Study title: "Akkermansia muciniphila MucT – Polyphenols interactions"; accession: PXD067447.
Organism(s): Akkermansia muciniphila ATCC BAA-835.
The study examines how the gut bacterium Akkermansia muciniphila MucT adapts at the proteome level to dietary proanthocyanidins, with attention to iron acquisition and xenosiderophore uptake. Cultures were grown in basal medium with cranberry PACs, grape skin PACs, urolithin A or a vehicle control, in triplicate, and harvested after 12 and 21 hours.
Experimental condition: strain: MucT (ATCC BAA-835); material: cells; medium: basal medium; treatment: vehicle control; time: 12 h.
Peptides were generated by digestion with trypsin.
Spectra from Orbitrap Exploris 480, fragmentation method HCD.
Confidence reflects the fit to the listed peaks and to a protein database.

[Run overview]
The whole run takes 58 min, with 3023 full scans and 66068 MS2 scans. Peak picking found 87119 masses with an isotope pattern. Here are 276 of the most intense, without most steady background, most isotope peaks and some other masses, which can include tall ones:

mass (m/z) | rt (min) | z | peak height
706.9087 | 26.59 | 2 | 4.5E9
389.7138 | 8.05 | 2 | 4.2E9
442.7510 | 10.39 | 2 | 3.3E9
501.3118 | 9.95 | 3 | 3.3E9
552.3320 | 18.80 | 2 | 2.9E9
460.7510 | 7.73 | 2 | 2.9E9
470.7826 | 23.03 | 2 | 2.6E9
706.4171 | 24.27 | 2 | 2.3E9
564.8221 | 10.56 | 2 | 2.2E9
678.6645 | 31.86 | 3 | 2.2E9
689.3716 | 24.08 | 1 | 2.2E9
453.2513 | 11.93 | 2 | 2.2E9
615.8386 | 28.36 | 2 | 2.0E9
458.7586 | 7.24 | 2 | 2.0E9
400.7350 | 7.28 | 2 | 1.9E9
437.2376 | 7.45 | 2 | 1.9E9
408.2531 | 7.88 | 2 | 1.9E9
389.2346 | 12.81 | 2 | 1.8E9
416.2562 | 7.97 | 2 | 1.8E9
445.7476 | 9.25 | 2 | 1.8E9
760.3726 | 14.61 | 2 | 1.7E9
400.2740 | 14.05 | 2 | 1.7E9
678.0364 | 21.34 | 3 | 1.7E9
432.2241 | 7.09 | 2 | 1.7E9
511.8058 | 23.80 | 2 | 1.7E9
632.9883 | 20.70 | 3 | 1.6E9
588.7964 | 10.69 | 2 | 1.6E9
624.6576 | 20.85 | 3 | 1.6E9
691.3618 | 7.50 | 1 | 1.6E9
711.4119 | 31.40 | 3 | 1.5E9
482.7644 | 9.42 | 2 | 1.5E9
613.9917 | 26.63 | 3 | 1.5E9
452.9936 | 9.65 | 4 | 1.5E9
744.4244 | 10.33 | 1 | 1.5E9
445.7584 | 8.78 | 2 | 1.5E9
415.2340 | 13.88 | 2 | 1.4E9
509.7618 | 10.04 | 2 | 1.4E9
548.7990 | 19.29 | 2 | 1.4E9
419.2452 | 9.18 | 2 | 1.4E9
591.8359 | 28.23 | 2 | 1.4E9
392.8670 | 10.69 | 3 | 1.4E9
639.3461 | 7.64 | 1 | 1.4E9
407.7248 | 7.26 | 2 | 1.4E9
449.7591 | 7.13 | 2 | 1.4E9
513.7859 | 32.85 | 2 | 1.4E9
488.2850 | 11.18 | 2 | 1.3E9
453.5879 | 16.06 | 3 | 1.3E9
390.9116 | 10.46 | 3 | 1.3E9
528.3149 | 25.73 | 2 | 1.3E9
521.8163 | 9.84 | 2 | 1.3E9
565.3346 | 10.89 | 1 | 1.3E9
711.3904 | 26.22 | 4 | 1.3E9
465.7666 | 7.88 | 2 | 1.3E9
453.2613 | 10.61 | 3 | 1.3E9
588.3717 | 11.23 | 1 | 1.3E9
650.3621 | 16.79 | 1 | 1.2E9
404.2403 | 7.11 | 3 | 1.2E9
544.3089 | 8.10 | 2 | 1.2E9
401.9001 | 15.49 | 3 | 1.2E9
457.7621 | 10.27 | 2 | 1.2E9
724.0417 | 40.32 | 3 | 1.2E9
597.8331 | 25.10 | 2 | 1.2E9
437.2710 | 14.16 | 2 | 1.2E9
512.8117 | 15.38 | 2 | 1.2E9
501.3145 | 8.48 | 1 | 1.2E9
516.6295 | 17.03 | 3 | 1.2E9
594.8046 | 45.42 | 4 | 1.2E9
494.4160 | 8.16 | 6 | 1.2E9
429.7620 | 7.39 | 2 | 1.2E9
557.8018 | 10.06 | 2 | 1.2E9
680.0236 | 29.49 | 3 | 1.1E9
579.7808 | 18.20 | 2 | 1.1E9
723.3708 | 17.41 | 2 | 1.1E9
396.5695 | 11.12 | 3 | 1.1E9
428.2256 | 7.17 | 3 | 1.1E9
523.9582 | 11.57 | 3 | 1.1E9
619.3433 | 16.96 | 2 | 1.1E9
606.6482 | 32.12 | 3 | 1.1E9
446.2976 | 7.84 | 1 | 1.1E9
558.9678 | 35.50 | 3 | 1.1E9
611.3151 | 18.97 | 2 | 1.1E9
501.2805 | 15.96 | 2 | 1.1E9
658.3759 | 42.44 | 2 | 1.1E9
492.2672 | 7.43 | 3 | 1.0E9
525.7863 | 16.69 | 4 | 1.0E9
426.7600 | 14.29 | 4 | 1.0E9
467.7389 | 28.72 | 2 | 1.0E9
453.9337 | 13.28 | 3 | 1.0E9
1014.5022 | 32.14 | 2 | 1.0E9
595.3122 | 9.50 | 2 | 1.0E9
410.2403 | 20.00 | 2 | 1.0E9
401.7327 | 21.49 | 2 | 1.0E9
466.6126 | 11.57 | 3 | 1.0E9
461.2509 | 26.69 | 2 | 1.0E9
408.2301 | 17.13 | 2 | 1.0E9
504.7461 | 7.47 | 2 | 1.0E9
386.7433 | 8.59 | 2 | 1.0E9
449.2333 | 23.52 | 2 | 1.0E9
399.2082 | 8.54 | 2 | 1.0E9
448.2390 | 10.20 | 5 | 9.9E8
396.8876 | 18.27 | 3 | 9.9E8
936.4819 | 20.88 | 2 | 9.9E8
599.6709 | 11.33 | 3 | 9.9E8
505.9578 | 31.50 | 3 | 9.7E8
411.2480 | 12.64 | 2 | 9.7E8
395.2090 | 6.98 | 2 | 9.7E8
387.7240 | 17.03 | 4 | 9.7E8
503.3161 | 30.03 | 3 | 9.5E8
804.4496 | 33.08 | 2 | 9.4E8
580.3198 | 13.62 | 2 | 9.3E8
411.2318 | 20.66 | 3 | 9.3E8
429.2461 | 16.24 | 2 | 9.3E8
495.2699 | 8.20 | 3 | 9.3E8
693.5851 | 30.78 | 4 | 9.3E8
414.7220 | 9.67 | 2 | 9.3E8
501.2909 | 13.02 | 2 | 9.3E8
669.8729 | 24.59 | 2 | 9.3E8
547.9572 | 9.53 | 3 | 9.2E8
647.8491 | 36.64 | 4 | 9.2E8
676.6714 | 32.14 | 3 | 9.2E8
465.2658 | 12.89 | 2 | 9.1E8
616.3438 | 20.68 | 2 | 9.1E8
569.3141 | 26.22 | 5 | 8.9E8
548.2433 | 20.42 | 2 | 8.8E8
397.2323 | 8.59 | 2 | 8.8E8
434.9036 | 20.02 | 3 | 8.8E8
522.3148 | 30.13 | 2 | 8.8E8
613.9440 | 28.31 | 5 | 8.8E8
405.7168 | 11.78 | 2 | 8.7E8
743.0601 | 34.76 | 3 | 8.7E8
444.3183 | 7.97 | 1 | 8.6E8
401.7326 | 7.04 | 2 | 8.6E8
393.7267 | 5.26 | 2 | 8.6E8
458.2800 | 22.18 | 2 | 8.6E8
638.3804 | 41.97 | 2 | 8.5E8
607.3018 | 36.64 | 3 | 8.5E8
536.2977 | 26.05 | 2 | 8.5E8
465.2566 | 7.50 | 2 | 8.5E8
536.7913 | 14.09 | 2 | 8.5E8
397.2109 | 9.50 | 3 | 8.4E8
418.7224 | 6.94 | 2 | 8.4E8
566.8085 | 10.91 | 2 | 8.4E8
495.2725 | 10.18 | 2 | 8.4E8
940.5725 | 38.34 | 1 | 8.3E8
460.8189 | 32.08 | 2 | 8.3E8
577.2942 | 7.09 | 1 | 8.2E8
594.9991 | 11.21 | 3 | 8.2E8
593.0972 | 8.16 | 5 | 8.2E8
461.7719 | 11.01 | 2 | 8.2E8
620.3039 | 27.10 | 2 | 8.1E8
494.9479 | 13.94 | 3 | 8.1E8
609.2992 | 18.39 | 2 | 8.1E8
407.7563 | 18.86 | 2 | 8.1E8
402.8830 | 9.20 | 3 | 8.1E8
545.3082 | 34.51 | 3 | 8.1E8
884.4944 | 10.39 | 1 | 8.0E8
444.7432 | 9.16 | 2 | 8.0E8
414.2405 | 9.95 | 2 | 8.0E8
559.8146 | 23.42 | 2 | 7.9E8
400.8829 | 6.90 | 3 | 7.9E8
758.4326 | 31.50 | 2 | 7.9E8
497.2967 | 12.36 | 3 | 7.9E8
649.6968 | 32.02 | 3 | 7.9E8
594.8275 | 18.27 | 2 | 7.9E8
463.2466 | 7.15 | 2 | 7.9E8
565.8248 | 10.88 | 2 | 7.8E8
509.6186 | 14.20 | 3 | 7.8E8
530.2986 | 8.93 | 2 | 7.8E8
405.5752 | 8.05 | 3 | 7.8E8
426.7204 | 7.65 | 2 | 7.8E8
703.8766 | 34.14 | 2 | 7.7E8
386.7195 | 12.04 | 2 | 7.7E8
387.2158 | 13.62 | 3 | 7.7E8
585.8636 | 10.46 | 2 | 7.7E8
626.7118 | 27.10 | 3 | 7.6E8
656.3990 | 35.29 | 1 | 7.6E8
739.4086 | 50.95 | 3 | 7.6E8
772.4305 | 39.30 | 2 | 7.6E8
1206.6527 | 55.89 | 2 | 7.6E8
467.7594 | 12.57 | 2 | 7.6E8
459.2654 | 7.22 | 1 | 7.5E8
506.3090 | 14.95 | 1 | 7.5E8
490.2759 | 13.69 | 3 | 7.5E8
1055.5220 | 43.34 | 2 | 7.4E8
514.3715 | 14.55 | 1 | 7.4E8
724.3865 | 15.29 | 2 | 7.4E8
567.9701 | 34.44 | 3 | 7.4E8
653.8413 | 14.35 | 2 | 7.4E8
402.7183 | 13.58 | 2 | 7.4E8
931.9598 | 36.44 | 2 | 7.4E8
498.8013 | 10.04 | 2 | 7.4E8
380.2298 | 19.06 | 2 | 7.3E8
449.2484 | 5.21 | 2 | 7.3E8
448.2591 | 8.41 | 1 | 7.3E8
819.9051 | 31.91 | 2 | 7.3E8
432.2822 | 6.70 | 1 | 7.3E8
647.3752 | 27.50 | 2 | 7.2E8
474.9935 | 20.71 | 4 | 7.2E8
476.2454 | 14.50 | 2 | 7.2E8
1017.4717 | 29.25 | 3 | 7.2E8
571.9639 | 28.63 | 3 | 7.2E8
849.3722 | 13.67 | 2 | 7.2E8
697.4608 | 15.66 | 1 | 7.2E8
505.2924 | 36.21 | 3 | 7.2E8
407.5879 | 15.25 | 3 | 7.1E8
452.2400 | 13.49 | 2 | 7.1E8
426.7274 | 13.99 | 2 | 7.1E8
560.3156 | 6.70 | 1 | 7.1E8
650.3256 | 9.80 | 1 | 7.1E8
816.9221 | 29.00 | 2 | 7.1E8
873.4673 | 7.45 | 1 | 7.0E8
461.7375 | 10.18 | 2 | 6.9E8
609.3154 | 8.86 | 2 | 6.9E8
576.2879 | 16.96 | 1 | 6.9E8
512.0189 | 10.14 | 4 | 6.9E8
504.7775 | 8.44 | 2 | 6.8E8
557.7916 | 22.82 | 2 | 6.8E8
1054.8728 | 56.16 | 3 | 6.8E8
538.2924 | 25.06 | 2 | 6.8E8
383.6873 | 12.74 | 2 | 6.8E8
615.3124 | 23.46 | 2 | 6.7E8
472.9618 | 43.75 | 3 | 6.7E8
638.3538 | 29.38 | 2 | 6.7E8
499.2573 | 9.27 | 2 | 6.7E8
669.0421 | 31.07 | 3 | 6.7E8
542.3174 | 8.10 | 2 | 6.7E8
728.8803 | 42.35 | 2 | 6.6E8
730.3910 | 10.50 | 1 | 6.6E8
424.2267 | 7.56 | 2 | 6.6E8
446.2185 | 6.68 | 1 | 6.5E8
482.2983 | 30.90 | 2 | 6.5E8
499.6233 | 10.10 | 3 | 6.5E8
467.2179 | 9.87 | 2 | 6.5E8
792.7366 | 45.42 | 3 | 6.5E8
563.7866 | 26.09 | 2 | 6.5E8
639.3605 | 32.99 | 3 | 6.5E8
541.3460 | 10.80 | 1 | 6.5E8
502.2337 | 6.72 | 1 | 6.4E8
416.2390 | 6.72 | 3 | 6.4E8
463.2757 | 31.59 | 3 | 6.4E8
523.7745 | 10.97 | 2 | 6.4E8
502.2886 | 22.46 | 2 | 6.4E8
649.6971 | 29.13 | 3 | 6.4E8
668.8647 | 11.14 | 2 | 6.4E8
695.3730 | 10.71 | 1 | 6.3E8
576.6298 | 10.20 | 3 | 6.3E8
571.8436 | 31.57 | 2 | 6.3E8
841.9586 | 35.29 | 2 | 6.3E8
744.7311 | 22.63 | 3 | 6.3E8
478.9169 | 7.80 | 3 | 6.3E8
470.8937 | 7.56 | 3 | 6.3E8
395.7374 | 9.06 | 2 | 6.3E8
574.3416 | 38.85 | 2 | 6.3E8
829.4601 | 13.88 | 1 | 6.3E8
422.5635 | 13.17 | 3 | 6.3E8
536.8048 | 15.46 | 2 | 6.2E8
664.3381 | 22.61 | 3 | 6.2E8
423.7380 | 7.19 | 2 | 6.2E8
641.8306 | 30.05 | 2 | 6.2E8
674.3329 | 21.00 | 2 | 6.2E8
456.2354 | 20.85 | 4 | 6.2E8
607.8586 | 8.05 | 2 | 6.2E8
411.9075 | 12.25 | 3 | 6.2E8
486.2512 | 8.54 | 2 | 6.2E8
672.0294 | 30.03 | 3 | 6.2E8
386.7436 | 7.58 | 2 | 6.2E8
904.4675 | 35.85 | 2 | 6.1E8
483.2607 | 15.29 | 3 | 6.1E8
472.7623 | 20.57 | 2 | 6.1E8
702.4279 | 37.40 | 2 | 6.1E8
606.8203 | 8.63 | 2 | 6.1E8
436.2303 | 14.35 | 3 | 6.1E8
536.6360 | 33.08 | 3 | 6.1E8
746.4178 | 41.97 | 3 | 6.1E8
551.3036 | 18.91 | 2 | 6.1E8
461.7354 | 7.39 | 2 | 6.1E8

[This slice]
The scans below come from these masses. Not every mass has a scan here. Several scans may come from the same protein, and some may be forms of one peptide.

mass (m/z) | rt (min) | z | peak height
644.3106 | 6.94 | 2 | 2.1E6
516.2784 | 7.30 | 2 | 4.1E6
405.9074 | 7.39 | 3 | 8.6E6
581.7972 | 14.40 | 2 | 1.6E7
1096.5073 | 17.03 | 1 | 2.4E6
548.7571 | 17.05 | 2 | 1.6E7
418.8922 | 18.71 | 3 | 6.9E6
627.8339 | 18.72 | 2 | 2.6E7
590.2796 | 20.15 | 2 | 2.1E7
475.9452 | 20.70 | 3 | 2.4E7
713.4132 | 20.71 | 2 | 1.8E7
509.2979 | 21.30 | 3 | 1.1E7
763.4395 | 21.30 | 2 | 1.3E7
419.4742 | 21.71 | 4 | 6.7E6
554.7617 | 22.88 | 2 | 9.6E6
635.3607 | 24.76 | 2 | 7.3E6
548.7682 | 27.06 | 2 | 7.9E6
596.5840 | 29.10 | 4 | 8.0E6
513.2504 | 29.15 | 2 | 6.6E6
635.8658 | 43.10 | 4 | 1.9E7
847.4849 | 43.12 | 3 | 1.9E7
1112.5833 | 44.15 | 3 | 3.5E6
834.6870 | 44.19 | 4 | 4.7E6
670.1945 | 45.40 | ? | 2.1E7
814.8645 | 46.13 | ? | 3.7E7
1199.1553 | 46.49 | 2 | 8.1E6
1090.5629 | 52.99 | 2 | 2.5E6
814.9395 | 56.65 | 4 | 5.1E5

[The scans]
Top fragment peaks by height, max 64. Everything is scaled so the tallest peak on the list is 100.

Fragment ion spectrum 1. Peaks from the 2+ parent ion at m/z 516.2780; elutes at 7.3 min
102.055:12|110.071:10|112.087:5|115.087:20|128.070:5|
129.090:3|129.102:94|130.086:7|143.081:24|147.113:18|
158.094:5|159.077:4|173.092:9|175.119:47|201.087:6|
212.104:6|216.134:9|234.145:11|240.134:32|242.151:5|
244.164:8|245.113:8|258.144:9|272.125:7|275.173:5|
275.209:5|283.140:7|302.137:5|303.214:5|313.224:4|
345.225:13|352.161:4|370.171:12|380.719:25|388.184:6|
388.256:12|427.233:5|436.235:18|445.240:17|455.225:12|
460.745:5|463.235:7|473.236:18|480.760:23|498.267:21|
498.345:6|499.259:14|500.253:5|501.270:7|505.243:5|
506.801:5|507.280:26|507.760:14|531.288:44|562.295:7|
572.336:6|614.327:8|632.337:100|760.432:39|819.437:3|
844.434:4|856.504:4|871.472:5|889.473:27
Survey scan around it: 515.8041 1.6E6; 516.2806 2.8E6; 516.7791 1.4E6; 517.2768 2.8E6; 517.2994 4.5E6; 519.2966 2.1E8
Peaks accounted for: y(6) at 632.337; y(1) at 175.119; y(5) at 531.288; y(7) at 760.432; internal EK-H2O at 240.134; y(8) at 889.473; y(7)^2 at 380.719; b(2) at 143.081; y(9)^2 at 480.760; a(2) at 115.087; y(8)-H2O^2 at 436.235; y(8)^2 at 445.240; prec-NH3^2 at 507.760; y(3) at 345.225; Imm-E at 102.055; internal EK at 258.144; internal AE-CO at 173.092; y(6)-H2O at 614.327; b(5) at 501.270; b(3) at 272.125; internal AE at 201.087; y(1)-NH3 at 158.094; Imm-R-NH3 at 112.087; y(8)-H2O at 871.472; internal TG at 159.077
Top hit: AAEKTGEGIR (confident)

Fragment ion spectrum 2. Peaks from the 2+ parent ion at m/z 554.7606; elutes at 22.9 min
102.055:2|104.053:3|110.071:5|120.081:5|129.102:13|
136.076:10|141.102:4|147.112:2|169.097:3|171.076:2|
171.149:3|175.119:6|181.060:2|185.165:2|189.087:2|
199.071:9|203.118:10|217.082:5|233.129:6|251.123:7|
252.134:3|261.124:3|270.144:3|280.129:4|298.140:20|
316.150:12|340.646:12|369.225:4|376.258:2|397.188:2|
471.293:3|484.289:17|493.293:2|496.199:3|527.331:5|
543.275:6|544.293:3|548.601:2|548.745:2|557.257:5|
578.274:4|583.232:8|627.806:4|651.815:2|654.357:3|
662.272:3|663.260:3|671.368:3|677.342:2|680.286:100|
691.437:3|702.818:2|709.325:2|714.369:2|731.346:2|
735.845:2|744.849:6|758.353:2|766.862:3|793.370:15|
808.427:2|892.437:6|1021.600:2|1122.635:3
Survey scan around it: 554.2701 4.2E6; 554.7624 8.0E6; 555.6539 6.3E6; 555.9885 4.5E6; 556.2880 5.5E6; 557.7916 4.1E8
Peaks accounted for: y(6) at 680.286; b(3)-H2O at 298.140; y(7) at 793.370; y(6)^2 at 340.646; b(3) at 316.150; b(2)-H2O at 199.071; y(5) at 583.232; y(8) at 892.437; y(1) at 175.119; b(2) at 217.082; y(6)-NH3 at 663.260; Imm-M at 104.053; y(4) at 496.199; y(6)-H2O at 662.272; y(7)^2 at 397.188; a(1) at 102.055; a(2) at 189.087
Top hit: ESVLPSSCMR (confident)

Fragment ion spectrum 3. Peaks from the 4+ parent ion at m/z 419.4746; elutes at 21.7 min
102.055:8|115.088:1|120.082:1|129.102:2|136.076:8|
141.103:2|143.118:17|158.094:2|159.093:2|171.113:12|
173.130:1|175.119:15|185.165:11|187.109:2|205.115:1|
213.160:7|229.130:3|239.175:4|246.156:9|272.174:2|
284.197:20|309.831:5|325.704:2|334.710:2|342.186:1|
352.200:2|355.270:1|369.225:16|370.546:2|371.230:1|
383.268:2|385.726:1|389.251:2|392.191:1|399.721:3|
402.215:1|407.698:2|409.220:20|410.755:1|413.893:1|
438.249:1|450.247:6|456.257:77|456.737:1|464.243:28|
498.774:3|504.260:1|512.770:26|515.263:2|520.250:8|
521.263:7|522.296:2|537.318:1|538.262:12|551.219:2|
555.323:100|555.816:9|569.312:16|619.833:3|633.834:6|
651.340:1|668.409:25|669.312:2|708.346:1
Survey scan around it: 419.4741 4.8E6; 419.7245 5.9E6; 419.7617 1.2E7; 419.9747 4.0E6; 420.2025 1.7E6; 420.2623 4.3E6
Peaks accounted for: b(7)^2 at 464.243; b(8)^2 at 512.770; y(3) at 409.220; b(9)^2 at 569.312; y(1) at 175.119; y(4) at 538.262; y(2) at 246.156; Imm-E at 102.055; y(4)-H2O at 520.250; Imm-Y at 136.076; y(12)^3 at 521.263; b(10)^2 at 633.834; b(7)^3 at 309.831; b(6)^2 at 399.721; y(2)-NH3 at 229.130; a(2) at 272.174; y(1)-NH3 at 158.094; Imm-W at 159.093; y(3)^2 at 205.115; b(8)-NH3^2 at 504.260; y(3)-NH3 at 392.191; y(5) at 651.340; b(8)^3 at 342.186
Top hit: LWGRREEPLEYAR (confident)
Probable second peptide in the scan: GLIVSPPR, 2+, precursor 419.76. Ions: b(2) at 171.113; b(3) at 284.197; y(3) at 369.225; b(4) at 383.268; y(4) at 456.257; y(5) at 555.323; y(6) at 668.409

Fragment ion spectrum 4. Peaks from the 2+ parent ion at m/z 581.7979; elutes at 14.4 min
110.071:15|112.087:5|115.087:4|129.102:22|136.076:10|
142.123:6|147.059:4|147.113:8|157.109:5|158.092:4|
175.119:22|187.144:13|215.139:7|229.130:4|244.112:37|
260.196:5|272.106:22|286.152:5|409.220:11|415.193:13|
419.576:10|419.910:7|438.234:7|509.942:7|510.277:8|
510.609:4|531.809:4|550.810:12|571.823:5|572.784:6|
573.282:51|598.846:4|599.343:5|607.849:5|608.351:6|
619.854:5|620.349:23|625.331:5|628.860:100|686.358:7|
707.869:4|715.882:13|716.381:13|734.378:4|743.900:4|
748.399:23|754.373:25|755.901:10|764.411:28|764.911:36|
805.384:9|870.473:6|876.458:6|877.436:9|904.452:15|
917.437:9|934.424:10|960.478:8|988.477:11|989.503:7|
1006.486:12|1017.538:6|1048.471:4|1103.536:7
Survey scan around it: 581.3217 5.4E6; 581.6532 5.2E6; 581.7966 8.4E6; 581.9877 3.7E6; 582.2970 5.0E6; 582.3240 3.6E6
Peaks accounted for: prec-NH3^2 at 573.282; b(6) at 754.373; y(6) at 748.399; y(1) at 175.119; b(3) at 415.193; y(8) at 1006.486; y(3) at 409.220; b(8) at 988.477; Imm-Y at 136.076; b(7) at 917.437; y(7) at 877.436; a(8) at 960.478; b(5) at 625.331; y(1)-H2O at 157.109; b(2) at 286.152; Imm-R-NH3 at 112.087; y(1)-NH3 at 158.092; y(2)-NH3 at 229.130
Top hit: REEPLEYAR (confident)

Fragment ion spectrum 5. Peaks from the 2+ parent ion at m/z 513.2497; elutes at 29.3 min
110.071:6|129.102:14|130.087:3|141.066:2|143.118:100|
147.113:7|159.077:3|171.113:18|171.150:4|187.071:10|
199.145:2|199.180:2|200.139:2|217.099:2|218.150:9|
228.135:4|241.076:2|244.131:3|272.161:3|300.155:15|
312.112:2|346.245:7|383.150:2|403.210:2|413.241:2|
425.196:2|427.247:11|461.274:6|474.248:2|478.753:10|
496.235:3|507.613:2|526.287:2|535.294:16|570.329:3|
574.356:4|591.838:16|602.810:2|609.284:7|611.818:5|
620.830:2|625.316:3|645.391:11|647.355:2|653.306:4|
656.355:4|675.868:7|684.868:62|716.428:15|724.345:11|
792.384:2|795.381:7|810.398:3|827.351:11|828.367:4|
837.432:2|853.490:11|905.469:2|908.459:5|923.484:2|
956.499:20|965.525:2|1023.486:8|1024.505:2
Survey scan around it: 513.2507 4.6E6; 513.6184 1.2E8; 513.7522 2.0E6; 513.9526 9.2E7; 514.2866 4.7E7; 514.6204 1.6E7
Peaks accounted for: y(7) at 827.351; y(5) at 609.284; a(2) at 171.150; b(2) at 199.145; y(3) at 425.196
Top hit: VVSMPSFCR (likely)
Probable second peptide in the scan: GIGEILCHAAIDKAK, 3+, precursor 513.62. Ions: y(1) at 147.113; b(2) at 171.113; y(2) at 218.150; b(3) at 228.135; y(3) at 346.245; y(4) at 461.274; y(5) at 574.356; y(6) at 645.391; y(7) at 716.428; y(8) at 853.490; y(9) at 956.499

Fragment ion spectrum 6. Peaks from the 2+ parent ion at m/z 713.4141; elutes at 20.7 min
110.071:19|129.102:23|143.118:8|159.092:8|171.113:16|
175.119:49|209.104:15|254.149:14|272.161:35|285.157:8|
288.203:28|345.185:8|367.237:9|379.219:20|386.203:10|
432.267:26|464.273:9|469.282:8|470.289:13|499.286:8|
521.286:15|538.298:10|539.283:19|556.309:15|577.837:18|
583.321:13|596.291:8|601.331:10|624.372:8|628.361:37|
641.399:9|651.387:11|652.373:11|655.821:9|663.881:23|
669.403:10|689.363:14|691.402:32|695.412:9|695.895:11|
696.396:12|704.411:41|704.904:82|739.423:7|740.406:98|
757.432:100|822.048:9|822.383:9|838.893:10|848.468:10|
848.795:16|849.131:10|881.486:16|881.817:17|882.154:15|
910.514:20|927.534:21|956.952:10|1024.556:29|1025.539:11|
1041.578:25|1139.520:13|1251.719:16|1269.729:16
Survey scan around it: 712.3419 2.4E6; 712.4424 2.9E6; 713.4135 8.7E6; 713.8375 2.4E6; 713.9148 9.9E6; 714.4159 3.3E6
Peaks accounted for: y(6) at 757.432; y(6)-NH3 at 740.406; prec-NH3^2 at 704.904; y(1) at 175.119; prec-H2O^2 at 704.411; y(11)^2 at 628.361; b(3) at 272.161; y(9)-NH3 at 1024.556; y(3) at 432.267; y(9) at 1041.578; y(12)^2 at 663.881; y(8) at 927.534; y(8)-NH3 at 910.514; y(6)^2 at 379.219; b(6)-NH3 at 539.283; y(10)^2 at 577.837; b(12) at 1251.719; b(2) at 171.113; b(6) at 556.309; y(9)^2 at 521.286; b(3)-H2O at 254.149; internal PVETR at 583.321; b(7)-H2O at 651.387; b(7)-NH3 at 652.373; b(6)-H2O at 538.298; b(7) at 669.403; internal TLNG at 386.203; y(8)^2 at 464.273; b(4)-H2O at 367.237; a(7) at 641.399; a(2) at 143.118; internal LNG at 285.157; b(5) at 499.286; y(6)-H2O at 739.423
Top hit: VATLNGIPVETRR (confident)

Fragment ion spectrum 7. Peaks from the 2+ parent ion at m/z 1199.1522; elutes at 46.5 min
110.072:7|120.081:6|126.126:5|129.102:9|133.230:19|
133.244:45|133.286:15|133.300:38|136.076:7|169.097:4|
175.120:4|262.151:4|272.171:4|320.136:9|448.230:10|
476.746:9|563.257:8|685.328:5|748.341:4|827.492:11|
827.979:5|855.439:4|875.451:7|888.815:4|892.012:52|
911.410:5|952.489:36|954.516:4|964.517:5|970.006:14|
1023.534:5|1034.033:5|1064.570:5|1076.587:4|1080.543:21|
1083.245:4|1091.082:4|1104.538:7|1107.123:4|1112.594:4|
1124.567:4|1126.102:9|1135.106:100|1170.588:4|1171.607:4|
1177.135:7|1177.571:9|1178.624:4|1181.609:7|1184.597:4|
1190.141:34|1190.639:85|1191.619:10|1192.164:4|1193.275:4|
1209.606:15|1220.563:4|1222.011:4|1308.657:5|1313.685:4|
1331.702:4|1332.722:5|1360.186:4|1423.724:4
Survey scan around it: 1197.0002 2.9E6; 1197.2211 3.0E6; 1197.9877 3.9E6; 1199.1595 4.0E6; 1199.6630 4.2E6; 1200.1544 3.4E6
Peaks accounted for: -
Top hit: no confident match

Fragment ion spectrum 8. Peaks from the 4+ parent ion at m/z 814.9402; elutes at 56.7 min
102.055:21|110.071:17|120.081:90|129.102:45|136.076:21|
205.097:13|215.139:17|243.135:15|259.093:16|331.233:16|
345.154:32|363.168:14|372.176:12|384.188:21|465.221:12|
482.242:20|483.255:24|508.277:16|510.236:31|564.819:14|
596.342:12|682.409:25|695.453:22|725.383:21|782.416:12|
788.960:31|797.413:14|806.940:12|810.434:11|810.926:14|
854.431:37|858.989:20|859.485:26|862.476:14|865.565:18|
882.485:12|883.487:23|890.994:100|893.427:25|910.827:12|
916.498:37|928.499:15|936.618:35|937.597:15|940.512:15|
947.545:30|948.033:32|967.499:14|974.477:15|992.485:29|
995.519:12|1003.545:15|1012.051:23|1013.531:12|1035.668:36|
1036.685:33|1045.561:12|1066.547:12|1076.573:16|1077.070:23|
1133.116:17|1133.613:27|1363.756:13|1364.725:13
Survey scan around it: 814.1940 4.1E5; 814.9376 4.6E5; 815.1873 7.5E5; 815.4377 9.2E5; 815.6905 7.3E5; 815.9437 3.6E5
Peaks accounted for: y(17)^2 at 890.994; Imm-F at 120.081; y(1)-H2O at 129.102; y(26)^3 at 916.498; y(10) at 1035.668; y(15)^2 at 788.960; b(5) at 510.236; y(18)^2 at 947.545; b(10) at 992.485; y(21)^2 M+1 at 1133.613; y(17)-CH4SO^2 M+1 at 859.485; b(9) at 893.427; y(13)^2 at 682.409; internal PGTQV at 483.255; y(20)^2 M+1 at 1077.070; y(19)^2 at 1012.051; y(6) at 695.453; internal PGTQ at 384.188; Imm-E at 102.055; a(5) at 482.242; y(17)-CH4SO^2 at 858.989; y(8) at 865.565; Imm-H at 110.071; y(21)^2 at 1133.116; internal LE-CO at 215.139; y(20)^2 at 1076.573; y(3) at 331.233; internal EE at 259.093; b(10)-H2O at 974.477; internal LE at 243.135; y(19)-NH3^2 at 1003.545; y(16)^2 at 862.476; internal GFSA at 363.168; b(2) at 205.097; y(17)-NH3^2 at 882.485; internal LEE at 372.176; internal PGTQVL at 596.342; prec-H2O^4 at 810.434
Top hit: FGFSAPGTQVLEELGM[Oxidation]NVDNVVAAVHKVLAK (probable)

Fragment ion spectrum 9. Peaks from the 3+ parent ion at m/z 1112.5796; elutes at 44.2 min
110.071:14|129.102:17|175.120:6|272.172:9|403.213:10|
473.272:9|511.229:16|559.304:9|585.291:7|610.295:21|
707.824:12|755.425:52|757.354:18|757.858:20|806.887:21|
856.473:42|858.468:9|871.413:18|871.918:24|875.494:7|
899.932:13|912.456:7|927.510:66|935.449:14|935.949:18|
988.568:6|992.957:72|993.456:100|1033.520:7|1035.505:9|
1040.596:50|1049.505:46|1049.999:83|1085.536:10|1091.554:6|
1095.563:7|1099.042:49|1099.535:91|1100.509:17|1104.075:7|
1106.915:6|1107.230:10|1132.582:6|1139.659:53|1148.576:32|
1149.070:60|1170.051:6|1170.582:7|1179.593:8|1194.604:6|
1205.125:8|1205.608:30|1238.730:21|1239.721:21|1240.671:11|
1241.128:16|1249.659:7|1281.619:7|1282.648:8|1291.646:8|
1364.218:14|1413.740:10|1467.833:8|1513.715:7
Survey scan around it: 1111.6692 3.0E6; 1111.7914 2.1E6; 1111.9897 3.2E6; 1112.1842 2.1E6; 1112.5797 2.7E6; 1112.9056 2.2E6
Peaks accounted for: b(20)^2 M+1 at 993.456; b(22)^2 M+1 at 1099.535; b(21)^2 M+1 at 1049.999; b(20)^2 at 992.957; y(9) at 927.510; b(23)^2 M+1 at 1149.070; y(11) at 1139.659; y(7) at 755.425; y(10) at 1040.596; b(22)^2 at 1099.042; b(21)^2 at 1049.505; y(8) at 856.473; b(23)^2 at 1148.576; b(17)^2 M+1 at 871.918; y(12) at 1238.730; b(16)^2 at 806.887; b(7) at 610.295; b(15)^2 M+1 at 757.858; b(17)^2 at 871.413; b(15)^2 at 757.354; b(19)^2 M+1 at 935.949; b(6) at 511.229; b(19)^2 at 935.449; Imm-H at 110.071; b(18)^2 at 899.932; b(14)^2 at 707.824; y(3) at 403.213; y(2) at 272.172; y(5) at 559.304; b(26)-NH3^2 at 1282.648; b(24)^2 at 1205.125; b(15) at 1513.715; y(1) at 175.120; prec-NH3^3 at 1106.915
Top hit: SSGAAHVASTRMEEVVEGADLVVLATPVGVMPR (confident)

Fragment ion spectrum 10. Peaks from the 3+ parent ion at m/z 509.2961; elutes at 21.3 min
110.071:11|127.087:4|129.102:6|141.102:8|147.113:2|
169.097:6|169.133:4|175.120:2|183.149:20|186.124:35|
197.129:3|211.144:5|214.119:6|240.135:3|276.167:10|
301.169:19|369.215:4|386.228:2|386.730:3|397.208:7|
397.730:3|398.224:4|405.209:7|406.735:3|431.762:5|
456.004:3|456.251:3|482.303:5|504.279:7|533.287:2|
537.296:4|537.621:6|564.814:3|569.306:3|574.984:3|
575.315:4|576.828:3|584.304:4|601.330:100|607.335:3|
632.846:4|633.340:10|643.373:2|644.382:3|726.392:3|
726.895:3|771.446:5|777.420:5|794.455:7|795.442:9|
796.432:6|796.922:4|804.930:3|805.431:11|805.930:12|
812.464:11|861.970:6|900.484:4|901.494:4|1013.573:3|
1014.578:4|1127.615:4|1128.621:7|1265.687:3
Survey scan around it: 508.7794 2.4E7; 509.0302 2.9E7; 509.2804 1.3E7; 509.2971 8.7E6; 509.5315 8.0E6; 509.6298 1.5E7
Peaks accounted for: y(5) at 601.330; internal IP-CO at 183.149; y(5)^2 at 301.169; b(8) at 812.464; y(2) at 276.167; b(8)-NH3 at 795.442; b(8)-H2O at 794.455; y(3) at 405.209; y(4) at 504.279; internal IP at 211.144; b(8)-NH3^2 at 398.224; y(5)-NH3 at 584.304; internal PV-CO at 169.133; internal PV at 197.129; b(8)-H2O^2 at 397.730; y(11)-H2O^2 at 576.828; b(2)-NH3 at 240.135; b(8)^2 at 406.735; y(1) at 175.120
Top hit: QKVATLNGIPVETR (confident)

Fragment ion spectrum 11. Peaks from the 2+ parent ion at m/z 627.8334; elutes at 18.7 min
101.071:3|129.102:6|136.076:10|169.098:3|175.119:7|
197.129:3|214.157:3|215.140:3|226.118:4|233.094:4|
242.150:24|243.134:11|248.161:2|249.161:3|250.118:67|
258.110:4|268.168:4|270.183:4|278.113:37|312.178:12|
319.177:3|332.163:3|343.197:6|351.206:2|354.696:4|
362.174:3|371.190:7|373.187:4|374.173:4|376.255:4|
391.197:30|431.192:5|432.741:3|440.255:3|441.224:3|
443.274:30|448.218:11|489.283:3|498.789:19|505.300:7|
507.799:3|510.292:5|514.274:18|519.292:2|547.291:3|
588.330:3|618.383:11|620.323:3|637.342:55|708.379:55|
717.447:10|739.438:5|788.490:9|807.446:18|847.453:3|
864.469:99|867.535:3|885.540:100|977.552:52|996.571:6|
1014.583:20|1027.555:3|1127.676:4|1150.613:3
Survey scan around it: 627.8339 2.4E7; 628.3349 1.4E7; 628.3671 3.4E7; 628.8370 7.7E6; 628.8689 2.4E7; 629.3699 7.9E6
Peaks accounted for: y(8) at 864.469; a(2) at 250.118; y(6) at 708.379; y(5) at 637.342; y(9) at 977.552; b(2) at 278.113; b(3) at 391.197; y(7) at 807.446; y(2) at 312.178; b(4) at 448.218; Imm-Y at 136.076; y(1) at 175.119; b(4)-NH3 at 431.192; b(3)-H2O at 373.187; b(3)-NH3 at 374.173; internal LGV at 270.183; internal VAP at 268.168; y(6)^2 at 354.696; internal PV at 197.129; b(5) at 547.291; y(9)^2 at 489.283; y(8)^2 at 432.741; y(5)^2 at 319.177; internal AP at 169.098; y(3) at 441.224; a(5) at 519.292
Top hit: NYLGVAPVEHR (confident)
Probable second peptide in the scan: GAIEPAVLEKTK, 2+, precursor 628.37. Ions: b(3) at 242.150; y(2) at 248.161; b(4) at 371.190; y(3) at 376.255; y(4) at 505.300; y(5) at 618.383; y(6) at 717.447; y(7) at 788.490; y(8) at 885.540; y(9) at 1014.583

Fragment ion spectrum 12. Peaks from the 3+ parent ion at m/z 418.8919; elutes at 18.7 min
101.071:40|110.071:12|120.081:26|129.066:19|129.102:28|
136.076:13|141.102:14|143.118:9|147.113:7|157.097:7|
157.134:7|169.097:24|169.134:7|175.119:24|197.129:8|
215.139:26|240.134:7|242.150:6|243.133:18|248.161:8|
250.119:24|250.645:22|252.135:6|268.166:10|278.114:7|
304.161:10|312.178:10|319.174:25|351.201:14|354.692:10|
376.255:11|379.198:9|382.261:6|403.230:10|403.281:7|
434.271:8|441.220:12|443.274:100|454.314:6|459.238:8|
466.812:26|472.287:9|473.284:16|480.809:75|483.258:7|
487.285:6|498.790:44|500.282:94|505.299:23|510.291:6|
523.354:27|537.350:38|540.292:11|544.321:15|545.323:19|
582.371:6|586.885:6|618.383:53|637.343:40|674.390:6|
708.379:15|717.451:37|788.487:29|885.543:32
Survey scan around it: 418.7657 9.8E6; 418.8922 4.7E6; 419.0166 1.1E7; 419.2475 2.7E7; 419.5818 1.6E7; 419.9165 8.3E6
The same neutral mass as scan 11, at another charge and at about the same time. Shared peaks include scan 11's b(2), y(1), y(2), y(3), y(5), y(5)^2, y(6) and y(6)^2.
Peaks accounted for: y(5) at 637.343; y(5)^2 at 319.174; y(1) at 175.119; a(2) at 250.119; y(6) at 708.379; Imm-Y at 136.076; y(3) at 441.220; Imm-H at 110.071; y(4) at 540.292; y(6)^2 at 354.692; y(2) at 312.178; b(2) at 278.114
Top hit: NYLGVAPVEHR (confident)
Probable second peptide in the scan: GAIEPAVLEKTK, 3+, precursor 419.25. Ions: b(2) at 129.066; y(1) at 147.113; b(3) at 242.150; y(2) at 248.161; y(3) at 376.255; y(4) at 505.299; y(5) at 618.383; y(6) at 717.451; y(7) at 788.487; y(8) at 885.543

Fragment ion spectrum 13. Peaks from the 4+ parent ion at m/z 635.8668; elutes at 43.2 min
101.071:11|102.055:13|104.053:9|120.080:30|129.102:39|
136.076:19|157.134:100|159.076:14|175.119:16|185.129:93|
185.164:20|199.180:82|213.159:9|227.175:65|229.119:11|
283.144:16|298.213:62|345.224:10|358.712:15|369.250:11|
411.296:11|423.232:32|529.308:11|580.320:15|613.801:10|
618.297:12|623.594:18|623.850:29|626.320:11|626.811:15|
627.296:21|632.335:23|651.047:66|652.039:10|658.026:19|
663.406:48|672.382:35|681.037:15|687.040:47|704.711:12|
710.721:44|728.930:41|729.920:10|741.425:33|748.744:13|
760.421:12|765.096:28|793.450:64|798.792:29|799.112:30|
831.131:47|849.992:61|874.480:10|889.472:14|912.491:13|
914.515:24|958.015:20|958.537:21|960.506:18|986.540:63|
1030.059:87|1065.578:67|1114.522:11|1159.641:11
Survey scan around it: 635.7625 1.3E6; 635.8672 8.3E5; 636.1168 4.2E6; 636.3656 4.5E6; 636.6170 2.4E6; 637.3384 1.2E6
Relative to scan 1, the neutral mass is about 1508.90 Da heavier. The peaks in common include scan 1's y(1), y(3), y(6), y(7) and y(8).
Peaks accounted for: a(2) at 157.134; b(2) at 185.129; y(20)^2 at 1030.059; internal II-CO at 199.180; y(21)^2 at 1065.578; internal II at 227.175; y(15)^2 at 793.450; y(19)^2 at 986.540; b(3) at 298.213; y(16)^2 at 849.992; y(20)^3 at 687.040; y(21)^3 at 710.721; y(14)^2 at 728.930; y(13)^2 at 672.382; y(17)^2 at 914.515; y(6) at 632.335; y(18)^2 at 958.015; y(19)^3 at 658.026; y(9) at 960.506; y(1) at 175.119; y(11)^2 at 580.320; y(8) at 889.472; internal AS at 159.076; Imm-E at 102.055; y(7) at 760.421; y(11) at 1159.641; y(15)^3 at 529.308; b(4) at 411.296; y(3) at 345.224
Top hit: AIILASGSELELALKAAEKTGEGIR (confident)

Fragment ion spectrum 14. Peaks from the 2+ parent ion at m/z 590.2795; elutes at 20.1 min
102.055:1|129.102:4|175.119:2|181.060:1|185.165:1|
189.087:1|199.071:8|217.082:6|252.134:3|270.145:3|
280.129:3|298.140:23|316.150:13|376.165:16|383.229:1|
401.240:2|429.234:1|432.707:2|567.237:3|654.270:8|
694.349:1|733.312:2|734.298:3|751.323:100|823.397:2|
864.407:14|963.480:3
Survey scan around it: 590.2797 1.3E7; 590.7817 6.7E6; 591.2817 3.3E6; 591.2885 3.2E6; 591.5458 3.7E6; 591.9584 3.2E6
Relative to scan 2, this peptide measures about 71.04 Da heavier. Shared peaks include that scan's b(2), b(3) and y(1). Moved by the same mass, divided by the ion's charge: that scan's y(4) to 567.237, y(5) to 654.270, y(6) to 751.323, y(6)^2 to 376.165, y(7) to 864.407.
Peaks accounted for: y(6) at 751.323; b(3)-H2O at 298.140; y(6)^2 at 376.165; y(7) at 864.407; b(3) at 316.150; b(2)-H2O at 199.071; y(5) at 654.270; b(2) at 217.082; y(6)-NH3 at 734.298; y(8) at 963.480; y(4) at 567.237; y(6)-H2O at 733.312; y(1) at 175.119; y(7)^2 at 432.707; a(4) at 401.240; a(2) at 189.087; a(1) at 102.055; b(4) at 429.234
Top hit: ESVLPSSC[Propionamide]MR (likely)

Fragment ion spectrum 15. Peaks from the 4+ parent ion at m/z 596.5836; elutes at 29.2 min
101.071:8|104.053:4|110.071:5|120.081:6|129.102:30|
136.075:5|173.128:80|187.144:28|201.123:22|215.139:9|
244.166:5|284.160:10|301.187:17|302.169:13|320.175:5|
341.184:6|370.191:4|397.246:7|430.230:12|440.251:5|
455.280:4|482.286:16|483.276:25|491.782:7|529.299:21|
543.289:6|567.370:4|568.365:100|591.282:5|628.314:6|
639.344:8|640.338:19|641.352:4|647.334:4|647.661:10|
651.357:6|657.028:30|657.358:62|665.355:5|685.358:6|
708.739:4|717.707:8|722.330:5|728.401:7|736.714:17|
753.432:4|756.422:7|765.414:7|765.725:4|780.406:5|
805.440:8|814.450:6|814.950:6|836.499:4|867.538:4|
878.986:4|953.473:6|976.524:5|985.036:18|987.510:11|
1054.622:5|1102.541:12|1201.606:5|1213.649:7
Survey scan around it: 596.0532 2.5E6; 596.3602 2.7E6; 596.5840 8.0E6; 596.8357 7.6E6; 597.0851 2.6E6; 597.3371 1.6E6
Peaks accounted for: -
Top hit: unassigned
Seems to contain ions of: SITLPDKVTVKVNGSSVQVEGPK, 4+, precursor 596.34. Ions: b(2) at 201.123; y(2) at 244.166; y(3) at 301.187; b(3) at 302.169; y(4) at 430.230; y(5) at 529.299; y(6) at 657.358; y(7) at 756.422; y(10) at 987.510

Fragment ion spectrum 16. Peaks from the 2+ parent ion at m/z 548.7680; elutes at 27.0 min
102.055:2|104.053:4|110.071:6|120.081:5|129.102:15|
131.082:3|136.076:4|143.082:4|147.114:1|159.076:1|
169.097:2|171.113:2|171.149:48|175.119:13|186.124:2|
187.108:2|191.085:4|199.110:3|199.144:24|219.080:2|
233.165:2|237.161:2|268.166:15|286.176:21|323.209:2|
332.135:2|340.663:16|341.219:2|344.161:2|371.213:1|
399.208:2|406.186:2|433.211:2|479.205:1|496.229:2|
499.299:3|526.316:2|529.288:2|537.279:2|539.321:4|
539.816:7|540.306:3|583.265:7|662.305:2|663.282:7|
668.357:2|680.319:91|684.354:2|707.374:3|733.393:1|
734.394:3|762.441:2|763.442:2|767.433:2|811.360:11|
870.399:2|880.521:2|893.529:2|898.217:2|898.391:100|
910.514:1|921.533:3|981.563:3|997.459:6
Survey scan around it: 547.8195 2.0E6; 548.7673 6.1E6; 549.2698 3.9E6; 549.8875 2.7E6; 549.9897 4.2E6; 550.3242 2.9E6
Peaks accounted for: y(7) at 898.391; y(5) at 680.319; a(2) at 171.149; b(2) at 199.144; b(3) at 286.176; y(5)^2 at 340.663; b(3)-H2O at 268.166; y(1) at 175.119; y(6) at 811.360; y(4) at 583.265; y(8) at 997.459; Imm-F at 120.081; Imm-M at 104.053; internal SM-CO at 191.085; y(5)-H2O at 662.305; internal VS at 187.108; y(3) at 496.229; y(2)-NH3 at 332.135; b(4)-H2O at 399.208; y(6)^2 at 406.186; internal VS-H2O at 169.097; internal SM at 219.080; y(3)-NH3 at 479.205
Top hit: VVSMPSFC[Propionamide]R (likely)

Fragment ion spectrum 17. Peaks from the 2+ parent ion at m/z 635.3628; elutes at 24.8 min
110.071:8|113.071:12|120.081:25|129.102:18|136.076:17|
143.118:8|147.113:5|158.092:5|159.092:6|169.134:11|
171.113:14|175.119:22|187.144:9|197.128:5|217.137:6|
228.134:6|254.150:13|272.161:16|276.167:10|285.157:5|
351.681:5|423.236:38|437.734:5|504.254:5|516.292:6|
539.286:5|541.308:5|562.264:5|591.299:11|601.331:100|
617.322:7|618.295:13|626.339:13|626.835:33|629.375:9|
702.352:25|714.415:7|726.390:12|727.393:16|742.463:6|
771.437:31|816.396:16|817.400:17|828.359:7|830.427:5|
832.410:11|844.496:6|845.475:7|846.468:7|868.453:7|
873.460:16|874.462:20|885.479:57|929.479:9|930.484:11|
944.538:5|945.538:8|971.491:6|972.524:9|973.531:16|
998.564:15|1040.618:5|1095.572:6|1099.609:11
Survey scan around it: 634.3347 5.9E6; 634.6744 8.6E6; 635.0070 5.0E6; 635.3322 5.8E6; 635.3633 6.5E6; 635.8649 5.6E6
Compared with scan 6, the neutral mass is about 156.10 Da lighter. Recurring here: that scan's b(2), b(3) and y(1). Shifted by that mass: scan 6's y(3) to 276.167 (y(2) here), y(6) to 601.331 (y(5) here), y(8) to 771.437 (y(7) here), y(9) to 885.479 (y(8) here).
Peaks accounted for: y(5) at 601.331; y(8) at 885.479; y(7) at 771.437; y(1) at 175.119; b(3) at 272.161; y(9) at 998.564; b(2) at 171.113; b(3)-H2O at 254.150; y(10) at 1099.609; y(2) at 276.167; a(2) at 143.118; y(6) at 714.415; y(8)-NH3 at 868.453; internal LNG at 285.157; b(6)-NH3 at 539.286; y(1)-NH3 at 158.092; y(10)-H2O^2 at 541.308
Top hit: VATLNGIPVETR (confident)
Probable second peptide in the scan: VGRIDGQFVINPTNSQR, 3+, precursor 634.33. Ions: y(4) at 504.254; y(6) at 702.352; b(7) at 726.390; y(7) at 816.396; b(8) at 873.460; y(8) at 929.479; b(9) at 972.524

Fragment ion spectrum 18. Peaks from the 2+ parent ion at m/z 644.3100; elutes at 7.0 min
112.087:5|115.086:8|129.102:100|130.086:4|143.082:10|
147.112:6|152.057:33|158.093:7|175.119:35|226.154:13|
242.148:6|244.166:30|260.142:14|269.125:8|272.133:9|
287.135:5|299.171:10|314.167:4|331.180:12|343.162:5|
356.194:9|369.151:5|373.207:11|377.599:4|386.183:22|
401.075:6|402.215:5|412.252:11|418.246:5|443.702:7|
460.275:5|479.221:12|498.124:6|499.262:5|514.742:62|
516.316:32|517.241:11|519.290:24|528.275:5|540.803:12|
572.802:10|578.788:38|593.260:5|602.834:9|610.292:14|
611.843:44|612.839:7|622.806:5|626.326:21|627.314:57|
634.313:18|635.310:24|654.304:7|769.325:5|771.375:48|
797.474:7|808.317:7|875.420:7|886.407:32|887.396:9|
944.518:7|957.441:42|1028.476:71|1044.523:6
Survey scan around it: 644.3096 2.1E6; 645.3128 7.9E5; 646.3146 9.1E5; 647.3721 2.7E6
Peaks accounted for: y(10) at 1028.476; y(10)^2 at 514.742; y(7) at 771.375; y(9) at 957.441; y(11)^2 at 578.788; y(1) at 175.119; y(8) at 886.407; prec-H2O^2 at 635.310; y(5) at 519.290; y(6) at 634.313; b(2) at 260.142; b(3) at 331.180; y(9)^2 at 479.221; b(5) at 517.241; internal AA at 143.082; internal AA-CO at 115.086; y(1)-NH3 at 158.093; b(6) at 654.304; y(8)^2 at 443.702; Imm-R-NH3 at 112.087; b(4) at 402.215; b(7) at 769.325
Top hit: MKAADHDSSVAR (confident)

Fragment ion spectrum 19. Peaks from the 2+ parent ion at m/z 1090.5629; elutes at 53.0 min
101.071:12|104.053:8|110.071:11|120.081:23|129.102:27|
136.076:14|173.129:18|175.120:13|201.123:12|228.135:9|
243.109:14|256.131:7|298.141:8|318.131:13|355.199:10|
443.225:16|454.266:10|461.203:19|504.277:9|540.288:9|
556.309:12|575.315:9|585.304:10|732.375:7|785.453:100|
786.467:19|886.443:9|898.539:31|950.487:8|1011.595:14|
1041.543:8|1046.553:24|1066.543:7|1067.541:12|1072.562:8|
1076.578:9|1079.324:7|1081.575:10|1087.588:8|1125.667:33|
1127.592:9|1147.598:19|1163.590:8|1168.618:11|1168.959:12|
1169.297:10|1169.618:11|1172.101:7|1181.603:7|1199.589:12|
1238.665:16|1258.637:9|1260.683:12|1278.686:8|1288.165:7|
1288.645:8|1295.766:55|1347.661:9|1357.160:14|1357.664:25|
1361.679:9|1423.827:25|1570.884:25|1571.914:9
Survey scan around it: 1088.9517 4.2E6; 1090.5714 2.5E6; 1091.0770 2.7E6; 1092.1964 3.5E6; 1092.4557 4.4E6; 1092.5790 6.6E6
Peaks accounted for: -
Top hit: no peptide assigned

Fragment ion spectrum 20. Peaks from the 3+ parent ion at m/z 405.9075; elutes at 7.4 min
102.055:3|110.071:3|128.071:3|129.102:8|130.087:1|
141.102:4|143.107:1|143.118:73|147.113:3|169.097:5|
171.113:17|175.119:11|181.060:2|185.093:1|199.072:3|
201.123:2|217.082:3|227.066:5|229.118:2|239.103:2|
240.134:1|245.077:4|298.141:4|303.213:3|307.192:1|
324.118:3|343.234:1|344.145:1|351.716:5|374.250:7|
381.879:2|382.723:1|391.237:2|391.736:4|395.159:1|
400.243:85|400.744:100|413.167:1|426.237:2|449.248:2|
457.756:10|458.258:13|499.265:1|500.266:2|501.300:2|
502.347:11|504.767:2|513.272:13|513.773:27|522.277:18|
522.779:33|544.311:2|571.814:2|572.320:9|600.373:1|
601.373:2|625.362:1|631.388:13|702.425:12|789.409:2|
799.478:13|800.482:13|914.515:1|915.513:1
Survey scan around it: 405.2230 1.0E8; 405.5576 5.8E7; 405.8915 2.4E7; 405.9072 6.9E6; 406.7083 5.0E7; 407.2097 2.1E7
Peaks accounted for: y(1)-H2O at 129.102; y(3) at 374.250; y(2) at 303.213; y(1) at 147.113; Imm-E at 102.055; y(9)^2 at 544.311; b(2)-H2O at 240.134; y(1)-NH3 at 130.087
Top hit: KETELQIARK (unlikely) or KATLAEEK[Acetyl]KR (unlikely)
More than one sequence is compatible with the scan.
Probable second peptide in the scan: AVEDPAEKAKR, 3+, precursor 405.22. Ions: b(2) at 171.113; y(1) at 175.119; y(4) at 502.347; y(5) at 631.388; y(6) at 702.425; y(7) at 799.478

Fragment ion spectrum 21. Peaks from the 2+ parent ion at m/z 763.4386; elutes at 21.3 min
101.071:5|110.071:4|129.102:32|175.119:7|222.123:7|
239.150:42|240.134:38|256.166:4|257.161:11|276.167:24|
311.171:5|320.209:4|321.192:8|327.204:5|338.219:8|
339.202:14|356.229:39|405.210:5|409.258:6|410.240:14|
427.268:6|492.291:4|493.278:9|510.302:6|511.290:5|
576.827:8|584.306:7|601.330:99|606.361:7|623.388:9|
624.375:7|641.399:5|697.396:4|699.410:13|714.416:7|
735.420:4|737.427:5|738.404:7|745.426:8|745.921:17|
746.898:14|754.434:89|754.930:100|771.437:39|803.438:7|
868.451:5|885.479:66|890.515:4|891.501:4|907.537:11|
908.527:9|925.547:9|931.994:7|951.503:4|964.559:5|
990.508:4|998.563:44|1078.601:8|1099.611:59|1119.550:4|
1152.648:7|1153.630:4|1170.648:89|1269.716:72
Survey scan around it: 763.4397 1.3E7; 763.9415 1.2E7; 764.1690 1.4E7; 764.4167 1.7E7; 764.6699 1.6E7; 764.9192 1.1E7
Same neutral mass as scan 10, at another charge and at about the same time. The peaks in common include that scan's y(1), y(2), y(3) and y(5).
Peaks accounted for: prec-NH3^2 at 754.930; y(5) at 601.330; prec-H2O^2 at 754.434; y(11) at 1170.648; y(12) at 1269.716; y(8) at 885.479; y(10) at 1099.611; y(9) at 998.563; b(2)-H2O at 239.150; y(7) at 771.437; b(3) at 356.229; b(2)-NH3 at 240.134; y(2) at 276.167; b(3)-NH3 at 339.202; b(4)-NH3 at 410.240; y(13)^2 at 699.410; b(9)-H2O at 907.537; b(2) at 257.161; b(9)-NH3 at 908.527; b(9) at 925.547; b(6)-H2O at 623.388; y(11)-H2O^2 at 576.827; b(3)-H2O at 338.219; y(11)-H2O at 1152.648; y(1) at 175.119; y(6) at 714.416; y(5)-NH3 at 584.306; b(6)-NH3 at 624.375; b(4)-H2O at 409.258; b(4) at 427.268; b(5)-H2O at 510.302; a(1) at 101.071; b(7)-H2O at 737.427; y(3) at 405.210; b(6) at 641.399; y(8)-NH3 at 868.451; b(5)-NH3 at 511.290; y(11)-NH3 at 1153.630
Top hit: QKVATLNGIPVETR (confident)

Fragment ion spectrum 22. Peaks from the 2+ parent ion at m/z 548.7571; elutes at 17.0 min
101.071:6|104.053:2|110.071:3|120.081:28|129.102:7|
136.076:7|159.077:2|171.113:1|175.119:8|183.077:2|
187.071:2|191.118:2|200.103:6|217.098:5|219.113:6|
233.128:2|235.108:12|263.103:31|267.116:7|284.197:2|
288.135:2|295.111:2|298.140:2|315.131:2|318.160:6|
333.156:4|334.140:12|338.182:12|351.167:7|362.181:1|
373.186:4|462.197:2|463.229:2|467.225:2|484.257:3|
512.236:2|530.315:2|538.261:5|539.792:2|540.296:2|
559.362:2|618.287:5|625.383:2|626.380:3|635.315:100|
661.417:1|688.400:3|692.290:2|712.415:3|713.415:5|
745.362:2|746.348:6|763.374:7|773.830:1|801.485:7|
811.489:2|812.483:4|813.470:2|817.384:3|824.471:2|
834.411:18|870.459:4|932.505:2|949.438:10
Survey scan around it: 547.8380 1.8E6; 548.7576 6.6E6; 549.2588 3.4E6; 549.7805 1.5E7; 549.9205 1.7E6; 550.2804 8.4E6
Peaks accounted for: y(5) at 635.315; b(2) at 263.103; Imm-F at 120.081; y(7) at 834.411; y(2) at 338.182; a(2) at 235.108; b(3) at 334.140; y(8) at 949.438; y(1) at 175.119; y(6) at 763.374; Imm-Y at 136.076; y(6)-NH3 at 746.348; Imm-Q at 101.071; internal AQ at 200.103; y(5)^2 at 318.160; y(5)-NH3 at 618.287; y(4) at 538.261; y(6)-H2O^2 at 373.186; y(7)-NH3 at 817.384; internal PAE at 298.140; internal DAQ at 315.131; y(3) at 467.225; internal DA at 187.071; internal DA-CO at 159.077; b(4) at 462.197; y(6)-H2O at 745.362
Top hit: FDAQPAEYR (confident)

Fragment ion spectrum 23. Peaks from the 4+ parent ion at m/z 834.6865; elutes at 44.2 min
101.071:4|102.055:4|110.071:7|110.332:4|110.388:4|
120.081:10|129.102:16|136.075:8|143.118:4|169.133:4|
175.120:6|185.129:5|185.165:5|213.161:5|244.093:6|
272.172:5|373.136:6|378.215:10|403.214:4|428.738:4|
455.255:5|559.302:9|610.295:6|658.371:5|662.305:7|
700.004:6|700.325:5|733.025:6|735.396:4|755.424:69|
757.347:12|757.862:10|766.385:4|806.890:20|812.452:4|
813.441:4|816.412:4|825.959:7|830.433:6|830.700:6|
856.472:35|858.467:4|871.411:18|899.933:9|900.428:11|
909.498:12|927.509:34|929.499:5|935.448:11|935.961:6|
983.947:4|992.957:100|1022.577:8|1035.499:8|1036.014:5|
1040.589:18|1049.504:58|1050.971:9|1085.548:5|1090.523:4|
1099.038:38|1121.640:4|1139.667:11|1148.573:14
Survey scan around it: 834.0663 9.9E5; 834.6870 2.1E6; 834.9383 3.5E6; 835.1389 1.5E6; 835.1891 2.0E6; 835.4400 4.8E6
Same neutral mass as scan 9, in a different charge state and at about the same time. Shared peaks include that scan's y(2), y(3), y(5), y(7), y(8), y(9), y(10) and y(11).
Peaks accounted for: b(20)^2 at 992.957; y(7) at 755.424; b(21)^2 at 1049.504; b(22)^2 at 1099.038; y(8) at 856.472; y(9) at 927.509; b(16)^2 at 806.890; b(17)^2 at 871.411; y(10) at 1040.589; b(23)^2 at 1148.573; y(9)-H2O at 909.498; b(15)^2 at 757.347; y(11) at 1139.667; b(18)^2 M+1 at 900.428; b(19)^2 at 935.448; y(7)^2 at 378.215; y(5) at 559.302; b(18)^2 at 899.933; y(10)-H2O at 1022.577; b(20)^3 at 662.305; Imm-H at 110.071; b(22)^3 at 733.025; b(7) at 610.295; b(21)^3 at 700.004; internal EGAD at 373.136; internal GAD at 244.093; prec-NH3^4 at 830.433; y(1) at 175.120; y(2) at 272.172; y(9)-H2O^2 at 455.255; internal LA at 185.129; internal LV-CO at 185.165; internal LV at 213.161; y(6) at 658.371; Imm-E at 102.055; y(3) at 403.214; y(11)-H2O at 1121.640; b(20)-H2O^2 at 983.947; y(8)^2 at 428.738; b(22)-NH3^2 at 1090.523
Top hit: SSGAAHVASTRMEEVVEGADLVVLATPVGVMPR (confident)

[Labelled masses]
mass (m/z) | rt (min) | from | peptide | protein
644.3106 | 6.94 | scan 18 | MKAADHDSSVAR | Prephenate dehydrogenase (B2UMX0)
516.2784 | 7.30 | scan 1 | AAEKTGEGIR | Transketolase (B2UNZ8)
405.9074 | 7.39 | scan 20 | KETELQIARK (only a guess) | Band 7 protein (B2URB5), if the peptide is right
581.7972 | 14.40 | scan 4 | REEPLEYAR | Prephenate dehydrogenase (B2UMX0)
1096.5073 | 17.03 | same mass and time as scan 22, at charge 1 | FDAQPAEYR | Transketolase (B2UNZ8)
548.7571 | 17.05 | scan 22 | FDAQPAEYR | Transketolase (B2UNZ8)
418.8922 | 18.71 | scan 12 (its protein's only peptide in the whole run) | NYLGVAPVEHR | Phosphodiester glycosidase domain-containing protein (B2UNL7) (rests on one peptide)
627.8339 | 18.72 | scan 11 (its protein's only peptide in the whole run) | NYLGVAPVEHR | Phosphodiester glycosidase domain-containing protein (B2UNL7) (rests on one peptide)
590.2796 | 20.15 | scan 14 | ESVLPSSC[Propionamide]MR (uncertain) | Transketolase (B2UNZ8), if the peptide is right
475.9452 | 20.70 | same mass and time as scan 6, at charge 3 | VATLNGIPVETRR | Transketolase (B2UNZ8)
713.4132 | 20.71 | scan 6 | VATLNGIPVETRR | Transketolase (B2UNZ8)
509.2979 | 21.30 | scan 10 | QKVATLNGIPVETR | Transketolase (B2UNZ8)
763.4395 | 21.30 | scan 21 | QKVATLNGIPVETR | Transketolase (B2UNZ8)
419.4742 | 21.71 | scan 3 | LWGRREEPLEYAR | Prephenate dehydrogenase (B2UMX0)
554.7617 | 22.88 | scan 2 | ESVLPSSCMR | Transketolase (B2UNZ8)
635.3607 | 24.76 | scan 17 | VATLNGIPVETR | Transketolase (B2UNZ8)
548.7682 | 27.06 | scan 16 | VVSMPSFC[Propionamide]R (uncertain) | Transketolase (B2UNZ8), if the peptide is right
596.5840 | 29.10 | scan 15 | unassigned | -
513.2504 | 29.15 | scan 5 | VVSMPSFCR (uncertain) | Transketolase (B2UNZ8), if the peptide is right
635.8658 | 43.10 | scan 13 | AIILASGSELELALKAAEKTGEGIR | Transketolase (B2UNZ8)
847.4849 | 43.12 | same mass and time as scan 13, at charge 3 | AIILASGSELELALKAAEKTGEGIR | Transketolase (B2UNZ8)
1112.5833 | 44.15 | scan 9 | SSGAAHVASTRMEEVVEGADLVVLATPVGVMPR | Prephenate dehydrogenase (B2UMX0)
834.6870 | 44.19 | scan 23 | SSGAAHVASTRMEEVVEGADLVVLATPVGVMPR | Prephenate dehydrogenase (B2UMX0)
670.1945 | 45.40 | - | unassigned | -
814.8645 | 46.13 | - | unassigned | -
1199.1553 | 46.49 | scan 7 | unassigned | -
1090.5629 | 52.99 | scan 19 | unassigned | -
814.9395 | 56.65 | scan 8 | FGFSAPGTQVLEELGM[Oxidation]NVDNVVAAVHKVLAK | Transketolase (B2UNZ8)

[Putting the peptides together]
- Scans 1, 2, 6, 8, 10, 13, 17, 21 and 22: 8 peptides of Transketolase (Amuc_0530, B2UNZ8). These scans cover residues 534-548, 567-591, 601-619 and 647-677 of its 677 residues. Scans 5, 14 and 16 may belong here too.
- Scans 3, 4, 9, 18 and 23: 4 peptides of Prephenate dehydrogenase (Amuc_0337, B2UMX0). These scans cover residues 41-86 and 183-194 of its 295 residues.